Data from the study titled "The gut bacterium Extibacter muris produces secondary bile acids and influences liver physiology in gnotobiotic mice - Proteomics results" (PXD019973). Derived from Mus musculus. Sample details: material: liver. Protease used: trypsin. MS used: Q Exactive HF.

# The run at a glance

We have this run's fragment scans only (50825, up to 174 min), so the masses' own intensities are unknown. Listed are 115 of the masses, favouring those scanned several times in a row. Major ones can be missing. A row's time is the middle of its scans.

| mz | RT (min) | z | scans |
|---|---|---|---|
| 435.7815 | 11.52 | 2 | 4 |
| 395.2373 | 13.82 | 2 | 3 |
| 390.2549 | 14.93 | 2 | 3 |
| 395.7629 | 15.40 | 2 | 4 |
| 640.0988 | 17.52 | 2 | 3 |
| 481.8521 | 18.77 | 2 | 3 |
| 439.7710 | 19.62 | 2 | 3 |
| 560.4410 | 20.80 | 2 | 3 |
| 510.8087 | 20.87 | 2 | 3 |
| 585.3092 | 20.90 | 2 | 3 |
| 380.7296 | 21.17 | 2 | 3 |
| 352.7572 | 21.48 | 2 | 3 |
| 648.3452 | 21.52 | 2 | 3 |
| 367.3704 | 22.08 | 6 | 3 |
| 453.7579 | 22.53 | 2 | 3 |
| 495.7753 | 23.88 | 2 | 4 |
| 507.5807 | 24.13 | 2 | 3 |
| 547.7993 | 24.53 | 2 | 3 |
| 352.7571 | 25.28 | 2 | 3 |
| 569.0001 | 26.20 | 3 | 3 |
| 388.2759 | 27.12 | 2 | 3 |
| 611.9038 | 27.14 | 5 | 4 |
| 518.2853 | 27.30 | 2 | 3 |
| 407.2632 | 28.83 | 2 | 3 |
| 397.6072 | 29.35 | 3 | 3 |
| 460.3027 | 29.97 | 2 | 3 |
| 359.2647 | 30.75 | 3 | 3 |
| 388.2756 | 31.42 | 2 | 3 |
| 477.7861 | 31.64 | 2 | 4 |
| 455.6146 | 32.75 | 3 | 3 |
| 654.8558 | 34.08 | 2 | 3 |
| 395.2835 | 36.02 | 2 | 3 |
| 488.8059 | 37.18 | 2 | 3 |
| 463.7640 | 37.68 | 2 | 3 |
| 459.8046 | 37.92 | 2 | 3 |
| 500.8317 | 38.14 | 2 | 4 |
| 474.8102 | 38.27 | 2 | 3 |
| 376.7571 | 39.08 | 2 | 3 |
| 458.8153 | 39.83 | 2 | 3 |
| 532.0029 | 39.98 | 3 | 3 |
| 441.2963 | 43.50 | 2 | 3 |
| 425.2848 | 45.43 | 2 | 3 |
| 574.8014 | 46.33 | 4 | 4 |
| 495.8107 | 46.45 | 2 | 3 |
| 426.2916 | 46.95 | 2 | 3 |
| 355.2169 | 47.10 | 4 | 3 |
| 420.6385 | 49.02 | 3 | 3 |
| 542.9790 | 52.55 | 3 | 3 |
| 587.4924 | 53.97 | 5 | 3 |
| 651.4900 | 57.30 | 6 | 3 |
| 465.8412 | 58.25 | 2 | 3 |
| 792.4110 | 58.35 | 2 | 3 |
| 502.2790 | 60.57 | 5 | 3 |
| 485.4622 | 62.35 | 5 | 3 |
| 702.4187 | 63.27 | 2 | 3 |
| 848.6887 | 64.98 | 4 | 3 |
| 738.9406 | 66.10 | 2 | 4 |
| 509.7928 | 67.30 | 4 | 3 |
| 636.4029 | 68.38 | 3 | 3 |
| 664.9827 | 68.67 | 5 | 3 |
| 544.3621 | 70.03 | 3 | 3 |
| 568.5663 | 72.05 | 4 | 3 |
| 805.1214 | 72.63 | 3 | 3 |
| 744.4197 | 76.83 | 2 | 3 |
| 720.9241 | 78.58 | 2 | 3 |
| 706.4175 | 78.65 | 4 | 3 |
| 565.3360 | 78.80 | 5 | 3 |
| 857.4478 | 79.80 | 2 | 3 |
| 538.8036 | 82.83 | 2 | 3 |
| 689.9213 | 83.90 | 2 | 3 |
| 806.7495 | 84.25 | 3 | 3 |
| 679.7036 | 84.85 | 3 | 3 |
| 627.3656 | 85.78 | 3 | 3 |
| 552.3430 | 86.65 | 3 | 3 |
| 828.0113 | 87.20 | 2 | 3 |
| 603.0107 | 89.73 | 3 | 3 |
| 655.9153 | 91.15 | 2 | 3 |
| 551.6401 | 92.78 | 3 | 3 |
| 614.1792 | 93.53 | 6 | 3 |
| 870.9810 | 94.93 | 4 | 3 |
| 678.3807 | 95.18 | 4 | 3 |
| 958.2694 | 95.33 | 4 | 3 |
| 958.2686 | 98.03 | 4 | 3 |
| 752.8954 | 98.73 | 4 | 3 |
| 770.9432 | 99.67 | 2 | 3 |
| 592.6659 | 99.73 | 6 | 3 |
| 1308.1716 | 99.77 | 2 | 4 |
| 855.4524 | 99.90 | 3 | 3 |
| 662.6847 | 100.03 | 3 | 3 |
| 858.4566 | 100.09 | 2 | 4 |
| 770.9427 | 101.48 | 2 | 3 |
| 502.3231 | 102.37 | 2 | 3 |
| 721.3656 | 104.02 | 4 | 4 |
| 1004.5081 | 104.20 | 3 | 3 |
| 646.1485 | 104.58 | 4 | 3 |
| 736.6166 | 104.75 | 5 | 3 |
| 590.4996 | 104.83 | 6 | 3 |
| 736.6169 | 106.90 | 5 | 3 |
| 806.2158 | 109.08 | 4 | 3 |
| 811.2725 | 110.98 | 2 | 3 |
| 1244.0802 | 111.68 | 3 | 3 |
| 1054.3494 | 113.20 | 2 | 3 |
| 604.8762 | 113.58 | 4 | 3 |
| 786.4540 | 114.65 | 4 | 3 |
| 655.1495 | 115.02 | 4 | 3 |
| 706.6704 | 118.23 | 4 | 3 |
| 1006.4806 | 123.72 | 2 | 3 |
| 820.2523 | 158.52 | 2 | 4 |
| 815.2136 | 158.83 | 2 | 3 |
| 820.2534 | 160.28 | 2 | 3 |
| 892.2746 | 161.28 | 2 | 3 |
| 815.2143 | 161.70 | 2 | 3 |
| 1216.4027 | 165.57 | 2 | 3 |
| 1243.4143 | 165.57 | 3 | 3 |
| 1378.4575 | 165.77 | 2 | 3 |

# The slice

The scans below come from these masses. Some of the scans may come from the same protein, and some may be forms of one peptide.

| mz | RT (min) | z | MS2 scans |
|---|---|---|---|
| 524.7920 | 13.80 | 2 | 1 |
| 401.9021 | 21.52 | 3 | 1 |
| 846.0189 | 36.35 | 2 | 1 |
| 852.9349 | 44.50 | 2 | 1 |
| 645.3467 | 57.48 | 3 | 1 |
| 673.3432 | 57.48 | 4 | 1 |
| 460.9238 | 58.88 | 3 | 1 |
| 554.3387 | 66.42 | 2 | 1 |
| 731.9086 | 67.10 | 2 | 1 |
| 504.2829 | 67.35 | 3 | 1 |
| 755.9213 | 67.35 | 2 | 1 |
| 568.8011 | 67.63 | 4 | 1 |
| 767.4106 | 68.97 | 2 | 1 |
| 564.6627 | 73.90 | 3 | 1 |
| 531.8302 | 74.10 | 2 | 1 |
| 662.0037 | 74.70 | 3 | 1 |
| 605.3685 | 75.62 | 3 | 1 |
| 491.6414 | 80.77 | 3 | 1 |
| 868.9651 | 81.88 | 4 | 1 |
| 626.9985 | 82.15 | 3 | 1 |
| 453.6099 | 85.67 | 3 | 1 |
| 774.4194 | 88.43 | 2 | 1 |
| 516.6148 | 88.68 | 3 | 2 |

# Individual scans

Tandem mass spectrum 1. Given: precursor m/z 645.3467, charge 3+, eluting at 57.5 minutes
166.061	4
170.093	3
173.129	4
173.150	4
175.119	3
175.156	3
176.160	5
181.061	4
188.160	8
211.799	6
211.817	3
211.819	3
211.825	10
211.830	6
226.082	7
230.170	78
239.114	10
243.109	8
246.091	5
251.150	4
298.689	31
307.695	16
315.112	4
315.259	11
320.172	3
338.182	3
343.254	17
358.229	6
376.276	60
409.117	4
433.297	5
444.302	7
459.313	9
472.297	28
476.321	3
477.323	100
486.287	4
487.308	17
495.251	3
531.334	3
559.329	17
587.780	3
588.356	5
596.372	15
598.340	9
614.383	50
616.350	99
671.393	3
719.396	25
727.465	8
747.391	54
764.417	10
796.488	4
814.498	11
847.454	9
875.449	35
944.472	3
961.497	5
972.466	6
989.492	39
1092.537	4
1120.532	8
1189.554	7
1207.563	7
Ions assigned:
230.170 cleaved tag
239.114 int HT
243.109 int QN
246.091 int NM
251.150 int IH
298.689 y3-18^2
307.695 y3^2
315.259 a1
320.172 int SIH-18
338.182 int SIH
343.254 b1
376.276 y1
444.302 a2
459.313 y2-18
472.297 b2
477.323 y2
531.334 a3
559.329 b3
588.356 a4
596.372 y3-18
598.340 b4-18
614.383 y3
616.350 b4
719.396 a5
727.465 y4
747.391 b5
796.488 y5-18
814.498 y5
847.454 a6
875.449 b6
961.497 a7
972.466 b7-17
989.492 b7
1092.537 a8
1120.532 b8
1189.554 b9-18
1207.563 b9
Call: [TMT6plex]-LESGMQNMSIHTK[TMT6plex] - 0.99
Protein: Keratin, type II cytoskeletal 8 (Krt8, P11679) (or a close relative)

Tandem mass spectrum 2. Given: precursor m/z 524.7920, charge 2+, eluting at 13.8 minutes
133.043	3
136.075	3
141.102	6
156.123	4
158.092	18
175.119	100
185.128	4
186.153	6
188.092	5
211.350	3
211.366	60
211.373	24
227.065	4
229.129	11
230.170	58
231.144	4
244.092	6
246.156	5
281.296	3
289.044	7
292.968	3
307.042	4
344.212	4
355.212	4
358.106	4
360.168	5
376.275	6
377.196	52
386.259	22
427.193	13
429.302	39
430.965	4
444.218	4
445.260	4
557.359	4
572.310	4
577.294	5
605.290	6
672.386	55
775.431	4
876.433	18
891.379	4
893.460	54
Ions assigned:
158.092 y1-17
175.119 y1
229.129 y2-17
230.170 cleaved tag
244.092 int QD
246.156 y2
360.168 y3-17
377.196 y3
429.302 b2
557.359 b3
672.386 b4
Call: AK[TMT6plex]QDMAR - 0.95
Protein: Keratin, type II cytoskeletal 8 (Krt8, P11679) (or a close relative)

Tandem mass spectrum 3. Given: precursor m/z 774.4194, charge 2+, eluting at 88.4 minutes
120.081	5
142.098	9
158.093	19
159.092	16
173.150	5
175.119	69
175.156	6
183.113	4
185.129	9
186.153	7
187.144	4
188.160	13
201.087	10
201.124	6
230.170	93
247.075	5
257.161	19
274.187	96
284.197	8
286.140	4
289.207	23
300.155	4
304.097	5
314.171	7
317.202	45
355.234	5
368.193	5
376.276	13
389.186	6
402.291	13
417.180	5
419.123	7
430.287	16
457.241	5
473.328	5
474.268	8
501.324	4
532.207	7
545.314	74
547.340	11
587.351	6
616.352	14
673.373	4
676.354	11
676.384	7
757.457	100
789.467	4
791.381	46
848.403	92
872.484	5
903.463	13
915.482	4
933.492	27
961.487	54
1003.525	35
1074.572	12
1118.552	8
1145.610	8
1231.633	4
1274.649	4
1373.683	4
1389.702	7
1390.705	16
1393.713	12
Ions assigned:
158.093 y1-17
175.119 y1
185.129 int IA
201.087 int AE
230.170 cleaved tag
247.075 int DM
257.161 y2-17
274.187 y2
284.197 int GII
286.140 int DGI
289.207 a1
300.155 int AEV
304.097 int MDG
314.171 int IAE
317.202 b1
355.234 int GIIA
402.291 a2
417.180 int MDGI
419.123 int DMDG
430.287 b2
457.241 y4-17
474.268 y4
545.314 b3
587.351 y5
676.354 b4
757.457 y7
791.381 b5
848.403 b6
872.484 y8
933.492 a7
961.487 b7
1003.525 y9
1074.572 b8
1118.552 y10
1145.610 b9
1231.633 y11
1274.649 b10
Call: [TMT6plex]-SLDMDGIIAEVR - 0.99
Protein: Keratin, type II cytoskeletal 8 (Krt8, P11679) (or a close relative)

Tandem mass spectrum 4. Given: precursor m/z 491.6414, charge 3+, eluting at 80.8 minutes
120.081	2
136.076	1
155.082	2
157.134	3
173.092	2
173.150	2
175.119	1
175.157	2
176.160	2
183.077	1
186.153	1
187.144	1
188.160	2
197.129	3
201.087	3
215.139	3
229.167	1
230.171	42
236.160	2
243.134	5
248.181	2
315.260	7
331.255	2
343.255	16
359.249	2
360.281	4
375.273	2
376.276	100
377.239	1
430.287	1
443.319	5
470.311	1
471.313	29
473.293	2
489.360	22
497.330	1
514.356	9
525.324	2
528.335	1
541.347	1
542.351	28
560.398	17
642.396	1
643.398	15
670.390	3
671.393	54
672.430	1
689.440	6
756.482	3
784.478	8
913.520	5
Ions assigned:
173.092 int AE-28
183.077 int AE-18
201.087 int AE
215.139 int EI-28
230.171 cleaved tag
243.134 int EI
315.260 a1
343.255 b1
359.249 y1-17
376.276 y1
443.319 a2
471.313 b2
489.360 y2
514.356 a3
525.324 b3-17
542.351 b3
560.398 y3
643.398 a4
671.393 b4
689.440 y4
756.482 a5
784.478 b5
913.520 b6
Call: [TMT6plex]-LQAEIEALK[TMT6plex] - 0.99
Protein: Keratin, type II cytoskeletal 8 (Krt8, P11679) (or a close relative)

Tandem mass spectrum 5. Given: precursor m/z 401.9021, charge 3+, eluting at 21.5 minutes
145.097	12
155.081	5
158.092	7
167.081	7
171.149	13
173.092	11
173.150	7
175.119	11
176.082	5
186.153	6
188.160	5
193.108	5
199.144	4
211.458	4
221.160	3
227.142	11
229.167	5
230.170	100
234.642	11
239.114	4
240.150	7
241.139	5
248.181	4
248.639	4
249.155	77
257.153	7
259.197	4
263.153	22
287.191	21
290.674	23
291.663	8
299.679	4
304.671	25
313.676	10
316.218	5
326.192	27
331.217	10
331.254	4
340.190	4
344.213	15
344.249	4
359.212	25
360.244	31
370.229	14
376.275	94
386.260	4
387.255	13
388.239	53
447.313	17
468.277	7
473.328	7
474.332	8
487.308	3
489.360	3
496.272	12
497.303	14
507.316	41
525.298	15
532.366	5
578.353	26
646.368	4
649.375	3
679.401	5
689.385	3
Ions assigned:
145.097 int TA-28
155.081 int TA-18
173.092 int TA
230.170 cleaved tag
239.114 int TH
259.197 a1
263.153 b3^2
287.191 b1
304.671 b4-18^2
313.676 b4^2
340.190 b5-18^2
360.244 a2
370.229 b2-18
376.275 y1
388.239 b2
497.303 a3
507.316 y2
525.298 b3
578.353 y3
679.401 y4
Call: [TMT6plex]-GTHTAMK[TMT6plex] - 0.99
Protein: Electron transfer flavoprotein-ubiquinone oxidoreductase, mitochondrial (Etfdh, Q921G7)

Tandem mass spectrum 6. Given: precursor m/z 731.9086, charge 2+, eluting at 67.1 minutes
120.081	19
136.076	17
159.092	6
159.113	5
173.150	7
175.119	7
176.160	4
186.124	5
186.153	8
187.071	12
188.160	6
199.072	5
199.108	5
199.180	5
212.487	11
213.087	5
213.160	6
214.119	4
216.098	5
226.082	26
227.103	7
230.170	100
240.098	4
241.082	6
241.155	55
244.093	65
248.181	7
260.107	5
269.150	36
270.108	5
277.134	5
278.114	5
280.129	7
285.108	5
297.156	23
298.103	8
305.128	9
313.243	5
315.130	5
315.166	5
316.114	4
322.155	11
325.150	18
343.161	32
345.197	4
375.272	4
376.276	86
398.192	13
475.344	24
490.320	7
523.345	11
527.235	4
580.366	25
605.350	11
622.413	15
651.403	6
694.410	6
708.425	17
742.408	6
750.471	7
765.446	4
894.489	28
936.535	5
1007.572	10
Ions assigned:
120.081 immonium F
216.098 a2
226.082 b2-18
230.170 cleaved tag
244.093 b2
315.130 int GEGA
315.166 a3
325.150 b3-18
343.161 b3
376.276 y1
523.345 y2
580.366 y3
651.403 y4
708.425 y5
894.489 y7
1007.572 y8
Call: ENVLIGEGAGFK[TMT6plex] - 0.99
Protein: Medium-chain specific acyl-CoA dehydrogenase, mitochondrial (Acadm, P45952)

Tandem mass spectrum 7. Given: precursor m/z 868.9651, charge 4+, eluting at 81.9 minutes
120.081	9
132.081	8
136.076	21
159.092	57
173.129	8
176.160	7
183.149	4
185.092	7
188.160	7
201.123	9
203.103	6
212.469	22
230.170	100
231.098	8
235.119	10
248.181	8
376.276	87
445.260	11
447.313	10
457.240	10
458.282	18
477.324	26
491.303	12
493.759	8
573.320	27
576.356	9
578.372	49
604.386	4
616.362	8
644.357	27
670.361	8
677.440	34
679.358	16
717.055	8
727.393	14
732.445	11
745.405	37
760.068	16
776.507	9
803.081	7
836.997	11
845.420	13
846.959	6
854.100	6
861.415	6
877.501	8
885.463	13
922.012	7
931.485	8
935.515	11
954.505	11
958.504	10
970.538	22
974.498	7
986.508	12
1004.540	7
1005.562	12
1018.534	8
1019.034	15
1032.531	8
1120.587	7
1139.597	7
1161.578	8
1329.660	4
Ions assigned:
159.092 immonium W
230.170 cleaved tag
376.276 y1
445.260 b3
491.303 y2
573.320 b4
604.386 y3
616.362 a5
644.357 b5
727.393 b6-18
745.405 b6
877.501 y5
922.012 y12^2
931.485 b7
935.515 int PHEK[TMT6plex]VD
970.538 y13^2
1004.540 a8
1005.562 y7
1032.531 b8
1120.587 y8
1161.578 b9
1329.660 b11-18
Call: [TMT6plex]-SGAQATWTEVSWPHEK[TMT6plex]VDGALC[Carbamidomethyl]LDK[TMT6plex] - 0.90
Protein: Hemopexin (Hpx, Q91X72)
Likely co-fragmented peptide: [TMT6plex]-NREELDK[TMT6plex]YWSQQIEESTTVVTTK[TMT6plex] (4+), giving y2 477.324, y3 578.372, y4 677.440, y5 776.507, b6 986.508

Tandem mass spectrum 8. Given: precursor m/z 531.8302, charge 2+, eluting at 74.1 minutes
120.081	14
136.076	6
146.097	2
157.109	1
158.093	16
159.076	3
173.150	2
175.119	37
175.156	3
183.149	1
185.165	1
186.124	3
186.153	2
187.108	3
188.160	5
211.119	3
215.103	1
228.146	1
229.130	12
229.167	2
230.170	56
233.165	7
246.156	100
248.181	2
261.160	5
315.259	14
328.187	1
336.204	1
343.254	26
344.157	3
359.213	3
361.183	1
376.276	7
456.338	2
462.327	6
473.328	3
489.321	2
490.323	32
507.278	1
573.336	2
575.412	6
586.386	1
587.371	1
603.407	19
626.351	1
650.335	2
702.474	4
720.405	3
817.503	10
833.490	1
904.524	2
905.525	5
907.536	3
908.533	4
Ions assigned:
120.081 immonium F
157.109 y1-18
158.093 y1-17
175.119 y1
187.108 int VD-28
215.103 int VD
228.146 y2-18
229.130 y2-17
230.170 cleaved tag
233.165 int FI-28
246.156 y2
261.160 int FI
315.259 a1
328.187 int IVD
343.254 b1
344.157 y3-17
361.183 y3
462.327 a2
490.323 b2
573.336 y5
575.412 a3
603.407 b3
702.474 b4
720.405 y6
817.503 b5
Call: [TMT6plex]-LFIVDAR - 0.99
Protein: NSFL1 cofactor p47 (Nsfl1c, Q9CZ44)

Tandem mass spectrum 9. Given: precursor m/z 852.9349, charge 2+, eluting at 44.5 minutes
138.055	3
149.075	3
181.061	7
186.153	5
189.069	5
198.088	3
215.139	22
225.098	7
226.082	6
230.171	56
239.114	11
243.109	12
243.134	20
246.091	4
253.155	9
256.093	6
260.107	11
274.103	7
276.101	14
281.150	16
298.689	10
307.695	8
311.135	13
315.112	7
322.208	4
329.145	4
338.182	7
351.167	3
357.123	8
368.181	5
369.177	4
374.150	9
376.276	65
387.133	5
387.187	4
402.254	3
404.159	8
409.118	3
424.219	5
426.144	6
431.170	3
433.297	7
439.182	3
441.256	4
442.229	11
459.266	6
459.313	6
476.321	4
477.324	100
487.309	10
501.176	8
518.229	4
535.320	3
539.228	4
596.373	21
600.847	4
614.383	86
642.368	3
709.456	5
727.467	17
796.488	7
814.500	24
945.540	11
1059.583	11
Compared with scan 1, this peptide measures about 229.16 Da lighter. The peaks in common include that scan's y1, y2, y3, y4 and y5. Moved by the same mass: scan 1's b2 to 243.134, b4 to 387.187, b5 to 518.229.
Ions assigned:
189.069 int GM
215.139 a2
230.171 cleaved tag
239.114 int HT
243.109 int QN
243.134 b2
246.091 int NM
256.093 int ESG-18
260.107 int MQ
274.103 int ESG
276.101 int SGM
338.182 int SIH
369.177 b4-18
374.150 int MQN
376.276 y1
387.187 b4
404.159 int SGMQ
431.170 int GMQN
459.313 y2-18
477.324 y2
518.229 b5
596.373 y3-18
614.383 y3
709.456 y4-18
727.467 y4
796.488 y5-18
814.500 y5
945.540 y6
1059.583 y7
Call: LESGMQNMSIHTK[TMT6plex] - 0.99
Protein: Keratin, type II cytoskeletal 8 (Krt8, P11679) (or a close relative)

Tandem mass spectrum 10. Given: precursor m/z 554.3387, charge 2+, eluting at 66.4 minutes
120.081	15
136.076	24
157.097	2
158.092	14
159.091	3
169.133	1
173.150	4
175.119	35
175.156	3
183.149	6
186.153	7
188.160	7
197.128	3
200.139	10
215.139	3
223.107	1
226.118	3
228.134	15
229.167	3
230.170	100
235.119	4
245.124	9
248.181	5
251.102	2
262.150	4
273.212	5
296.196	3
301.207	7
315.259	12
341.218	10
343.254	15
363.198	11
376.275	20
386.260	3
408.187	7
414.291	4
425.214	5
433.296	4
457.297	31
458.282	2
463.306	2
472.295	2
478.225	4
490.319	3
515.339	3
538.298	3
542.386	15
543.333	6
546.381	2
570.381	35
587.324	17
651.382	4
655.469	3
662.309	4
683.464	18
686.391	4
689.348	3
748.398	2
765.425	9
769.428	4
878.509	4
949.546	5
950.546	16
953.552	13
Ions assigned:
136.076 immonium Y
158.092 y1-17
175.119 y1
230.170 cleaved tag
245.124 y2-17
262.150 y2
315.259 a1
341.218 int NLI
343.254 b1
408.187 y3-17
425.214 y3
457.297 b2
538.298 y4
542.386 a3
570.381 b3
651.382 y5
655.469 a4
683.464 b4
748.398 y6-17
765.425 y6
Call: [TMT6plex]-INLIYSR - 0.99
Protein: Delta(3,5)-Delta(2,4)-dienoyl-CoA isomerase, mitochondrial (Ech1, O35459)

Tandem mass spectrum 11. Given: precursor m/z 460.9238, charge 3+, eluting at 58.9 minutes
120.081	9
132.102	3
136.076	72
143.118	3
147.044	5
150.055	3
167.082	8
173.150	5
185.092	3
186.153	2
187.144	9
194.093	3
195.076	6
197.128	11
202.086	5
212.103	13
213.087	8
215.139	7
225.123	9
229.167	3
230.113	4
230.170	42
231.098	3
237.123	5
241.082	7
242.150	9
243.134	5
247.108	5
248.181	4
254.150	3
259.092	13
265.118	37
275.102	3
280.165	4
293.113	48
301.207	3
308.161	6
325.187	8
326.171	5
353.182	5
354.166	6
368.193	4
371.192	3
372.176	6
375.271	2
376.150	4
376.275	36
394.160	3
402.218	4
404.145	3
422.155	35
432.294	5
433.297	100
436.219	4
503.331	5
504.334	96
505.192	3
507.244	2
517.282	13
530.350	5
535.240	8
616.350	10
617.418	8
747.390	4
Ions assigned:
136.076 immonium Y
187.144 int TL-28
197.128 int TL-18
212.103 int QT-18
215.139 int TL
225.123 int EL-18
230.113 int QT
230.170 cleaved tag
231.098 int EE-28
241.082 int EE-18
242.150 int LQ
243.134 int EL
259.092 int EE
265.118 a2
275.102 b2-18
293.113 b2
353.182 int ELQ-18
354.166 int EEL-18
371.192 int ELQ
372.176 int EEL
376.275 y1
394.160 a3
404.145 b3-18
422.155 b3
433.297 y2
504.334 y3
507.244 a4
535.240 b4
617.418 y4
Call: YEELQTLAGK[TMT6plex] - 0.99
Protein: Keratin, type II cytoskeletal 8 (Krt8, P11679) (or a close relative)

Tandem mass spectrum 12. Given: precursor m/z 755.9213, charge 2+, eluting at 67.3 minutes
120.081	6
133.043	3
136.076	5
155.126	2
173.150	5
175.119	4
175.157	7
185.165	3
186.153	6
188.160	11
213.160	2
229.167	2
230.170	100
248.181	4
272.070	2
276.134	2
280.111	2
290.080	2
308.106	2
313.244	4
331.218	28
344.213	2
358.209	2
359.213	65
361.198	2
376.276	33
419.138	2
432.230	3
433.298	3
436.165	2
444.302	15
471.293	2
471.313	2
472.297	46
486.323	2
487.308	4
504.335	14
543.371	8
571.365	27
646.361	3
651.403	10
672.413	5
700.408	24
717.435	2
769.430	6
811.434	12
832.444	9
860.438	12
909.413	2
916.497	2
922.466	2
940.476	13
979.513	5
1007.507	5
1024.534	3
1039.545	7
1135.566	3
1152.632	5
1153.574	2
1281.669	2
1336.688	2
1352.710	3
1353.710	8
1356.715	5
Ions assigned:
120.081 immonium F
133.043 immonium C(cam)
185.165 int LV-28
213.160 int LV
230.170 cleaved tag
272.070 int EC[Carbamidomethyl]-18
276.134 int FQ
280.111 int C[Carbamidomethyl]F-28
290.080 int EC[Carbamidomethyl]
308.106 int C[Carbamidomethyl]F
331.218 a1
359.213 b1
376.276 y1
436.165 int C[Carbamidomethyl]FQ
444.302 a2
472.297 b2
486.323 y2-18
487.308 y2-17
504.335 y2
543.371 a3
571.365 b3
651.403 y3
672.413 a4
700.408 b4
811.434 y4
832.444 a5
860.438 b5
922.466 y5-18
940.476 y5
979.513 a6
1007.507 b6
1039.545 y6
1135.566 b7
1152.632 y7
Call: [TMT6plex]-ELVEC[Carbamidomethyl]FQK[TMT6plex] - 0.99
Protein: Delta(3,5)-Delta(2,4)-dienoyl-CoA isomerase, mitochondrial (Ech1, O35459)

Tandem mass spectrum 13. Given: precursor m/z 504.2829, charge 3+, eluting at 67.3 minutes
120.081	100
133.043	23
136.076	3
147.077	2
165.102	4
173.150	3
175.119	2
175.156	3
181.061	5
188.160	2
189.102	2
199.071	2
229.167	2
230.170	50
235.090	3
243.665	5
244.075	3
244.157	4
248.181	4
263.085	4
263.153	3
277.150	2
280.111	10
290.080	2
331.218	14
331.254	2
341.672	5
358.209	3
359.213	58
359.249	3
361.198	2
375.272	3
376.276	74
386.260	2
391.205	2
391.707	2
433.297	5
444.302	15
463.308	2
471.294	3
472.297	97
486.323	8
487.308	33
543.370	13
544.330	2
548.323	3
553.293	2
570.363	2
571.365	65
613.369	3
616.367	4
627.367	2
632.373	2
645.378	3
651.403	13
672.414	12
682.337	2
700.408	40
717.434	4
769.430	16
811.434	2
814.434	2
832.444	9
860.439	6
The same neutral mass as scan 12, at another charge and at about the same time. Shared peaks include that scan's b1, b2, b3, b4, b5, y1, y3 and y4.
Ions assigned:
120.081 immonium F
133.043 immonium C(cam)
230.170 cleaved tag
244.157 y2-17^2
290.080 int EC[Carbamidomethyl]
331.218 a1
359.213 b1
359.249 y1-17
376.276 y1
444.302 a2
472.297 b2
486.323 y2-18
487.308 y2-17
543.370 a3
571.365 b3
651.403 y3
672.414 a4
700.408 b4
811.434 y4
832.444 a5
860.439 b5
Call: [TMT6plex]-ELVEC[Carbamidomethyl]FQK[TMT6plex] - 0.99
Protein: Delta(3,5)-Delta(2,4)-dienoyl-CoA isomerase, mitochondrial (Ech1, O35459)

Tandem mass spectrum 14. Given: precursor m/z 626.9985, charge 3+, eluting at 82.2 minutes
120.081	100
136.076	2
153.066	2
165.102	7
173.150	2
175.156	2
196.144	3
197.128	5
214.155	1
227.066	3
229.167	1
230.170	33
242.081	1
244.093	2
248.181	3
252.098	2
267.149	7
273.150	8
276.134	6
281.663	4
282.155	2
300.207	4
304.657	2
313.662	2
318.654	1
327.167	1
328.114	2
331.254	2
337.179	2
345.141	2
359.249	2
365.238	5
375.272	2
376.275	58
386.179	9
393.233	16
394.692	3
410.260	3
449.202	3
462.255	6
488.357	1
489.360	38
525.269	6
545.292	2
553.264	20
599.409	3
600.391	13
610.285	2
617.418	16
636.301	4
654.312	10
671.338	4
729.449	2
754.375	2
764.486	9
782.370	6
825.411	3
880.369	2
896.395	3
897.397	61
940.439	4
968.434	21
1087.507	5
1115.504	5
Ions assigned:
120.081 immonium F
136.076 immonium Y
230.170 cleaved tag
244.093 int QD
276.134 int FQ
345.141 int TQD
359.249 y1-17
365.238 a1
376.275 y1
393.233 b1
489.360 y2
525.269 a2
553.264 b2
599.409 y3-18
600.391 y3-17
617.418 y3
636.301 b3-18
654.312 b3
754.375 a4
764.486 y4
782.370 b4
880.369 b5-17
897.397 b5
940.439 a6
968.434 b6
1087.507 a7
1115.504 b7
Call: [TMT6plex]-YC[Carbamidomethyl]TQDAFFQIK[TMT6plex] - 0.99
Protein: Delta(3,5)-Delta(2,4)-dienoyl-CoA isomerase, mitochondrial (Ech1, O35459)

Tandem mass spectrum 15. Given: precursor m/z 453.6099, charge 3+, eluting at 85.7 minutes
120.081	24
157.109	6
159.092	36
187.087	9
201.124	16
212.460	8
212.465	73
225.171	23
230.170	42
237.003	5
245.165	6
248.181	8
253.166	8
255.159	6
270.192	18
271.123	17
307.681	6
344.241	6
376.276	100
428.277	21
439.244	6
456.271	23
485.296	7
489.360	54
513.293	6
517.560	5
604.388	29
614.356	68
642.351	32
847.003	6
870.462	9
Ions assigned:
159.092 immonium W
230.170 cleaved tag
253.166 b2-17
270.192 b2
376.276 y1
428.277 a3
439.244 b3-17
456.271 b3
489.360 y2
604.388 y3
614.356 a4
642.351 b4
870.462 b6
Call: RLWWLDLK[TMT6plex] - 0.99
Protein: Hemopexin (Hpx, Q91X72)

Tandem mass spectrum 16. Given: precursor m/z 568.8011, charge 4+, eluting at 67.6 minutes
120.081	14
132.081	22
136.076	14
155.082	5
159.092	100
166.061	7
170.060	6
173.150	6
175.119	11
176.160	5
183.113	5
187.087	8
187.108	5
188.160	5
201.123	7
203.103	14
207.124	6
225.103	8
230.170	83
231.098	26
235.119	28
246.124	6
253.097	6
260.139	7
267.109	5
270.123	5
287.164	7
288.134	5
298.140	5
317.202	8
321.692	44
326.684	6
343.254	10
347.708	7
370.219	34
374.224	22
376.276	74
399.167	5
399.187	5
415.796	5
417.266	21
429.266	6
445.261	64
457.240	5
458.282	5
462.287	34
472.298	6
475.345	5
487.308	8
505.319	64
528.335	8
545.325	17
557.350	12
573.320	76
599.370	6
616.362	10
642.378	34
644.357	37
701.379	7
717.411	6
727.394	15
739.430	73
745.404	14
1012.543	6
Against scan 7, this peptide measures about 1200.66 Da lighter. Recurring here: scan 7's b3, b4, b5, b6 and y1. Shifted by that mass, divided by the ion's charge: that scan's y12^2 to 321.692 (y3^2 here), y13^2 to 370.219 (y4^2 here).
Ions assigned:
159.092 immonium W
187.108 int VS
203.103 int TE-28
207.124 int PH-28
230.170 cleaved tag
231.098 int TE
235.119 int PH
260.139 int TW-28
267.109 int HE
270.123 int TW-18
288.134 int TW
317.202 b1
321.692 y3^2
370.219 y4^2
374.224 b2
376.276 y1
417.266 a3
445.261 b3
487.308 y2-18
505.319 y2
545.325 a4
573.320 b4
616.362 a5
642.378 y3
644.357 b5
717.411 a6
727.394 b6-18
739.430 y4
745.404 b6
1012.543 y6
Call: [TMT6plex]-SGAQATWTEVSWPHEK[TMT6plex] - 0.99
Protein: Hemopexin (Hpx, Q91X72)

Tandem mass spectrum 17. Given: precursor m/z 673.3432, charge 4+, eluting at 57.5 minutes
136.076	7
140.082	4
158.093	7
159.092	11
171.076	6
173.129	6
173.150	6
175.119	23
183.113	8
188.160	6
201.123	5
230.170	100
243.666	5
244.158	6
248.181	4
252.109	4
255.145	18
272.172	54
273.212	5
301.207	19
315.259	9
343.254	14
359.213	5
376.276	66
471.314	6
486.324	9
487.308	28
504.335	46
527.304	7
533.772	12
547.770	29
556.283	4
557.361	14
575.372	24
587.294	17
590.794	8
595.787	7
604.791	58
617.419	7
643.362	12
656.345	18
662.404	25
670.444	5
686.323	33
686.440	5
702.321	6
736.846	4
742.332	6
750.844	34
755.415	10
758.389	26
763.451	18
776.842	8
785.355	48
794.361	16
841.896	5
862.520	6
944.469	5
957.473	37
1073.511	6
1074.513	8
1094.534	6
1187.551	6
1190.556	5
Ions assigned:
136.076 immonium Y
173.129 int SI-28
183.113 int SI-18
201.123 int SI
230.170 cleaved tag
244.158 y2-17^2
252.109 int HN
273.212 a1
301.207 b1
376.276 y1
486.324 y2-18
487.308 y2-17
504.335 y2
527.304 b3
547.770 b8^2
557.361 y3-18
575.372 y3
595.787 b9-18^2
604.791 b9^2
656.345 b4
662.404 y4
686.323 b10^2
742.332 b11-17^2
750.844 b11^2
755.415 b5
763.451 y5
785.355 b12-18^2
794.361 b12^2
841.896 b13-18^2
862.520 y6
957.473 b7
1094.534 b8
1190.556 b9-18
Call: [TMT6plex]-APEEVSDHNYESIQVTSAQK[TMT6plex] - 0.90
Protein: Delta(3,5)-Delta(2,4)-dienoyl-CoA isomerase, mitochondrial (Ech1, O35459)

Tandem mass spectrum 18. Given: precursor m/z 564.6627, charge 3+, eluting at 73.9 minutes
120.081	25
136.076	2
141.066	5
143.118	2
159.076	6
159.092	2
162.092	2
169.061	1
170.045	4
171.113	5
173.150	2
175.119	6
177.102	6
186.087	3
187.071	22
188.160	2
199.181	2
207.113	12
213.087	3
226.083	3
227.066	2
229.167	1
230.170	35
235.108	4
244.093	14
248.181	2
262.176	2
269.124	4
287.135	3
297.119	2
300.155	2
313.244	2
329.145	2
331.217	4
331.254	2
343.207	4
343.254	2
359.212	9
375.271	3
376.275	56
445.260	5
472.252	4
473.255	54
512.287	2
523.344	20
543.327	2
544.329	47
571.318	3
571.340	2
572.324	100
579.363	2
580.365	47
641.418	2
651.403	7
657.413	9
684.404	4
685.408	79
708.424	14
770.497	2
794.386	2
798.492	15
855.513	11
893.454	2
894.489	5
Compared with scan 6, the neutral mass is about 229.16 Da heavier. The peaks in common include scan 6's y1, y2, y3, y4, y5 and y7. Shifted by that mass: scan 6's b2 to 473.255, b3 to 572.324.
Ions assigned:
120.081 immonium F
143.118 int IG-28
159.076 int GE-28
169.061 int GE-18
171.113 int IG
186.087 int GAG
187.071 int GE
226.083 int GEG-18
230.170 cleaved tag
244.093 int GEG
262.176 y2^2
300.155 int IGE
331.217 a1
359.212 b1
376.275 y1
445.260 a2
473.255 b2
523.344 y2
544.329 a3
572.324 b3
580.365 y3
651.403 y4
657.413 a4
685.408 b4
708.424 y5
770.497 a5
798.492 b5
855.513 b6
894.489 y7
Call: [TMT6plex]-ENVLIGEGAGFK[TMT6plex] - 0.99
Protein: Medium-chain specific acyl-CoA dehydrogenase, mitochondrial (Acadm, P45952)

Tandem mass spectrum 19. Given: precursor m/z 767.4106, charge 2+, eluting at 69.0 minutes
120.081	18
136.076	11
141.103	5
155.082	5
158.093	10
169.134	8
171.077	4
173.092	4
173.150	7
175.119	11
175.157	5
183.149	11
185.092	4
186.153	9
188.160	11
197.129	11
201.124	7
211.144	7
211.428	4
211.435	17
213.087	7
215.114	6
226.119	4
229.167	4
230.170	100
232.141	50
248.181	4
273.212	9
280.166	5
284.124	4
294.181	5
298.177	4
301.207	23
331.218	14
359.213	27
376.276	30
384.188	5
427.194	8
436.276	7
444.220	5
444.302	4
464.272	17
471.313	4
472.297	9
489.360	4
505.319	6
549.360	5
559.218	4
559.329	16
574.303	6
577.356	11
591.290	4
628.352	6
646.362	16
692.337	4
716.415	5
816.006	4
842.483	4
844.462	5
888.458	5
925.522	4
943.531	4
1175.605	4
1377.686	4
Ions assigned:
120.081 immonium F
158.093 y1-17
175.119 y1
215.114 y2-17
230.170 cleaved tag
232.141 y2
280.166 int PVT-18
298.177 int PVT
331.218 a1
359.213 b1
427.194 y4-17
444.220 y4
444.302 a2
472.297 b2
559.329 b3
591.290 y5
628.352 b4-18
646.362 b4
692.337 y6
842.483 b6
888.458 y8
925.522 b7-18
943.531 b7
1175.605 y11
Call: [TMT6plex]-ELSSPVTFPDGR - 0.99
Protein: Cytochrome P450 4A12B (Cyp4a12b, A2A974) (or a close relative)

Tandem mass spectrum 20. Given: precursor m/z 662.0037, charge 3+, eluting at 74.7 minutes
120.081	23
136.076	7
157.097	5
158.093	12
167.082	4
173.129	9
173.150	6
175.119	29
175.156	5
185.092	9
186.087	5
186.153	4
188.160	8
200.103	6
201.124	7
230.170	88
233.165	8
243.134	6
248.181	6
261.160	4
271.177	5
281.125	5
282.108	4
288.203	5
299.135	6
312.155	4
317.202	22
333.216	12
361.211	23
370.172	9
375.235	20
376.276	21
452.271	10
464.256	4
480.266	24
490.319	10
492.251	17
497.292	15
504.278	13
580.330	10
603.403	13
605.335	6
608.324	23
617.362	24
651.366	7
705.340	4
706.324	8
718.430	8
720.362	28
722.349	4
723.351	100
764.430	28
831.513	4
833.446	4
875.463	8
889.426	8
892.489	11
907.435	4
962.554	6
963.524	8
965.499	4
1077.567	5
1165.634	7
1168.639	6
Ions assigned:
120.081 immonium F
136.076 immonium Y
157.097 int PS-28
158.093 y1-17
167.082 int PS-18
173.129 int SI-28
175.119 y1
185.092 int PS
186.087 int NA
200.103 int AQ
201.124 int SI
230.170 cleaved tag
233.165 int FL-28
243.134 int LE
261.160 int FL
271.177 y2-17
281.125 int PSN-18
288.203 y2
299.135 int PSN
317.202 b1
370.172 int PSNA
375.235 y3
452.271 a2
480.266 b2
504.278 y4
580.330 a3
608.324 b3
617.362 y5
705.340 b4-18
706.324 b4-17
723.351 b4
764.430 y6
875.463 y7-17
889.426 b6-18
892.489 y7
907.435 b6
963.524 y8
1077.567 y9
Call: [TMT6plex]-SYQDPSNAQFLESIR - 0.99
Protein: NSFL1 cofactor p47 (Nsfl1c, Q9CZ44)
Likely co-fragmented peptide: [TMT6plex]-MMLDLNK[TMT6plex] (2+), giving y1 376.276, y2 490.319, b2 492.251, y3 603.403, b3 605.335, y4 718.430, b4 720.362, y5 831.513, b5 833.446, y6 962.554

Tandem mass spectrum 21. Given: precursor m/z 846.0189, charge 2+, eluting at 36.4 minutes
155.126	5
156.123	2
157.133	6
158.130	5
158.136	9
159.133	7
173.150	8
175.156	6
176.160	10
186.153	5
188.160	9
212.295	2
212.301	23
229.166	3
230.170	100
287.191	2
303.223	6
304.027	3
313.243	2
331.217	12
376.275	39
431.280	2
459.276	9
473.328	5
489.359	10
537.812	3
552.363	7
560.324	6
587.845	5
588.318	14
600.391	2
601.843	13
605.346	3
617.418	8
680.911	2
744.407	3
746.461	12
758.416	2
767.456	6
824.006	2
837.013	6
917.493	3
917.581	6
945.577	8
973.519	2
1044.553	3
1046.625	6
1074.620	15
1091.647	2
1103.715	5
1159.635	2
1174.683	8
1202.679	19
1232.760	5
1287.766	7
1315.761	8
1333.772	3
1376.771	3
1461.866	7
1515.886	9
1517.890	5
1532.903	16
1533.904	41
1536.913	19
Ions assigned:
230.170 cleaved tag
303.223 a1
331.217 b1
376.275 y1
431.280 a2
459.276 b2
489.359 y2
537.812 b5^2
552.363 y5^2
560.324 a3
588.318 b3
600.391 y3-17
601.843 b6^2
617.418 y3
680.911 y7^2
744.407 int QEK[TMT6plex]E
746.461 y4
837.013 p-18^2
917.581 a4
945.577 b4
1046.625 a5
1074.620 b5
1103.715 y5
1174.683 a6
1202.679 b6
1232.760 y6
1287.766 a7
1315.761 b7
Call: [TMT6plex]-TQEK[TMT6plex]EQIK[TMT6plex] - 0.99
Protein: Keratin, type II cytoskeletal 8 (Krt8, P11679) (or a close relative)

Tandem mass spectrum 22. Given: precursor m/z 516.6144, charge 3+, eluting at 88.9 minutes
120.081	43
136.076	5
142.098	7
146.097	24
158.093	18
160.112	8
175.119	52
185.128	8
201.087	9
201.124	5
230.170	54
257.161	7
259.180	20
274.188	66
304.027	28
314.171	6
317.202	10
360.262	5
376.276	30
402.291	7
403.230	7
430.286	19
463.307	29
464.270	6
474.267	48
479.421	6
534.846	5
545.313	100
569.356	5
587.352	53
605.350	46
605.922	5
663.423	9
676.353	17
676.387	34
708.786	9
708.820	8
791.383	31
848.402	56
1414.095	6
The same neutral mass as scan 3, in a different charge state. The peaks in common include that scan's b3, b4, b5, b6, y1, y2, y4 and y5.
Ions assigned:
158.093 y1-17
175.119 y1
185.128 int IA
201.087 int AE
230.170 cleaved tag
257.161 y2-17
274.188 y2
314.171 int IAE
317.202 b1
402.291 a2
403.230 y3
430.286 b2
474.267 y4
545.313 b3
587.352 y5
676.353 b4
791.383 b5
848.402 b6
Call: [TMT6plex]-SLDMDGIIAEVR - 0.99
Protein: Keratin, type II cytoskeletal 8 (Krt8, P11679) (or a close relative)

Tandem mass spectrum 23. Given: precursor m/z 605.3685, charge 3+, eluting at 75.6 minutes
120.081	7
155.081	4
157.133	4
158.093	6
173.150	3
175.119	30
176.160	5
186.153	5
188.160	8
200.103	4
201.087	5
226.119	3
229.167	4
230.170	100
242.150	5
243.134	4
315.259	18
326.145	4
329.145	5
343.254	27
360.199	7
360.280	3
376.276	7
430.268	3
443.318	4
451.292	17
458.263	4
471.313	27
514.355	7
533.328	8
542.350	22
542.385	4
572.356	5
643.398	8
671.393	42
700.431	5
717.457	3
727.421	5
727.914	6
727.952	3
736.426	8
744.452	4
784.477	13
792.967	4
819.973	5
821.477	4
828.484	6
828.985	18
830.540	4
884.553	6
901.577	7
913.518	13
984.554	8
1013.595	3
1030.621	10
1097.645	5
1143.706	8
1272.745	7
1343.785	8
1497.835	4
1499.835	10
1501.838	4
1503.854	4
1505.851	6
Compared with scan 4, this peptide measures about 341.18 Da heavier. Shared peaks include that scan's b1, b2, b3, b4, b5 and b6. Moved by the same mass: that scan's y1 to 717.457 (y4 here), y2 to 830.540 (y5 here), y3 to 901.577 (y6 here), y4 to 1030.621 (y7 here).
Ions assigned:
158.093 y1-17
175.119 y1
200.103 int QA
201.087 int AE
230.170 cleaved tag
243.134 int EI
315.259 a1
329.145 int QAE
343.254 b1
360.199 y3
443.318 a2
451.292 y6^2
471.313 b2
514.355 a3
542.350 b3
542.385 int ALK[TMT6plex]
572.356 y8^2
643.398 a4
671.393 b4
700.431 y4-17
717.457 y4
727.421 y11-18^2
727.914 y11-17^2
727.952 b9^2
736.426 y11^2
784.477 b5
830.540 y5
884.553 y6-17
901.577 y6
913.518 b6
984.554 b7
1013.595 y7-17
1030.621 y7
1097.645 b8
1143.706 y8
1272.745 y9
1343.785 y10
Call: [TMT6plex]-LQAEIEALK[TMT6plex]GQR - 0.99
Protein: Keratin, type II cytoskeletal 8 (Krt8, P11679) (or a close relative)

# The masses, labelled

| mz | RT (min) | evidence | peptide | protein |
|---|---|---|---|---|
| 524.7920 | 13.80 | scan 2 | AK[TMT6plex]QDMAR | Krt8 (or a close relative) |
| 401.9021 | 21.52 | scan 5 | [TMT6plex]-GTHTAMK[TMT6plex] | Etfdh |
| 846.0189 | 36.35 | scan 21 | [TMT6plex]-TQEK[TMT6plex]EQIK[TMT6plex] | Krt8 (or a close relative) |
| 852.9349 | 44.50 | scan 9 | LESGMQNMSIHTK[TMT6plex] | Krt8 (or a close relative) |
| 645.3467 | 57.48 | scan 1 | [TMT6plex]-LESGMQNMSIHTK[TMT6plex] | Krt8 (or a close relative) |
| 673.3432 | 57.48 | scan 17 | [TMT6plex]-APEEVSDHNYESIQVTSAQK[TMT6plex] | Ech1 |
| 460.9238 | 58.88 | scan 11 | YEELQTLAGK[TMT6plex] | Krt8 (or a close relative) |
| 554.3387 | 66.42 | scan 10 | [TMT6plex]-INLIYSR | Ech1 |
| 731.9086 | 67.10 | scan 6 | ENVLIGEGAGFK[TMT6plex] | Acadm |
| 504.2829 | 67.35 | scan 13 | [TMT6plex]-ELVEC[Carbamidomethyl]FQK[TMT6plex] | Ech1 |
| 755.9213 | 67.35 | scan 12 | [TMT6plex]-ELVEC[Carbamidomethyl]FQK[TMT6plex] | Ech1 |
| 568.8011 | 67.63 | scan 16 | [TMT6plex]-SGAQATWTEVSWPHEK[TMT6plex] | Hpx |
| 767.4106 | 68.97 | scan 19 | [TMT6plex]-ELSSPVTFPDGR | Cyp4a12b (or a close relative) |
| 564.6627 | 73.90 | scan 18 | [TMT6plex]-ENVLIGEGAGFK[TMT6plex] | Acadm |
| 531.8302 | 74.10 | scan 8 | [TMT6plex]-LFIVDAR | Nsfl1c |
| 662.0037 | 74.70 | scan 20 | [TMT6plex]-SYQDPSNAQFLESIR | Nsfl1c |
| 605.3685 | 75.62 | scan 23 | [TMT6plex]-LQAEIEALK[TMT6plex]GQR | Krt8 (or a close relative) |
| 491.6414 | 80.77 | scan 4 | [TMT6plex]-LQAEIEALK[TMT6plex] | Krt8 (or a close relative) |
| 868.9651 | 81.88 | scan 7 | [TMT6plex]-SGAQATWTEVSWPHEK[TMT6plex]VDGALC[Carbamidomethyl]LDK[TMT6plex] | Hpx |
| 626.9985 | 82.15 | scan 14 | [TMT6plex]-YC[Carbamidomethyl]TQDAFFQIK[TMT6plex] | Ech1 |
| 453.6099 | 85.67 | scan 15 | RLWWLDLK[TMT6plex] | Hpx |
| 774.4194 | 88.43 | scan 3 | [TMT6plex]-SLDMDGIIAEVR | Krt8 (or a close relative) |
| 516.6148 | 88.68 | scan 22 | [TMT6plex]-SLDMDGIIAEVR | Krt8 (or a close relative) |

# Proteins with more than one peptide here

- Scans 1, 2, 3, 4, 9, 11, 21, 22 and 23: 7 peptides of Keratin, type II cytoskeletal 8 (Krt8, P11679). These scans cover residues 95-102, 259-270, 292-301, 323-334, 369-375 and 408-420 of its 490 residues. 1 of the peptides could also come from a close relative.
- Scans 7, 15 and 16: 3 peptides of Hemopexin (Hpx, Q91X72). These scans cover residues 377-409 of its 460 residues.
- Scans 8 and 20: 2 peptides of NSFL1 cofactor p47 (Nsfl1c, Q9CZ44). These scans cover residues 200-214 and 323-329 of its 370 residues.
- Scans 10, 12, 13, 14 and 17: 4 peptides of Delta(3,5)-Delta(2,4)-dienoyl-CoA isomerase, mitochondrial (Ech1, O35459). These scans cover residues 45-64, 87-94, 185-195 and 276-282 of its 327 residues.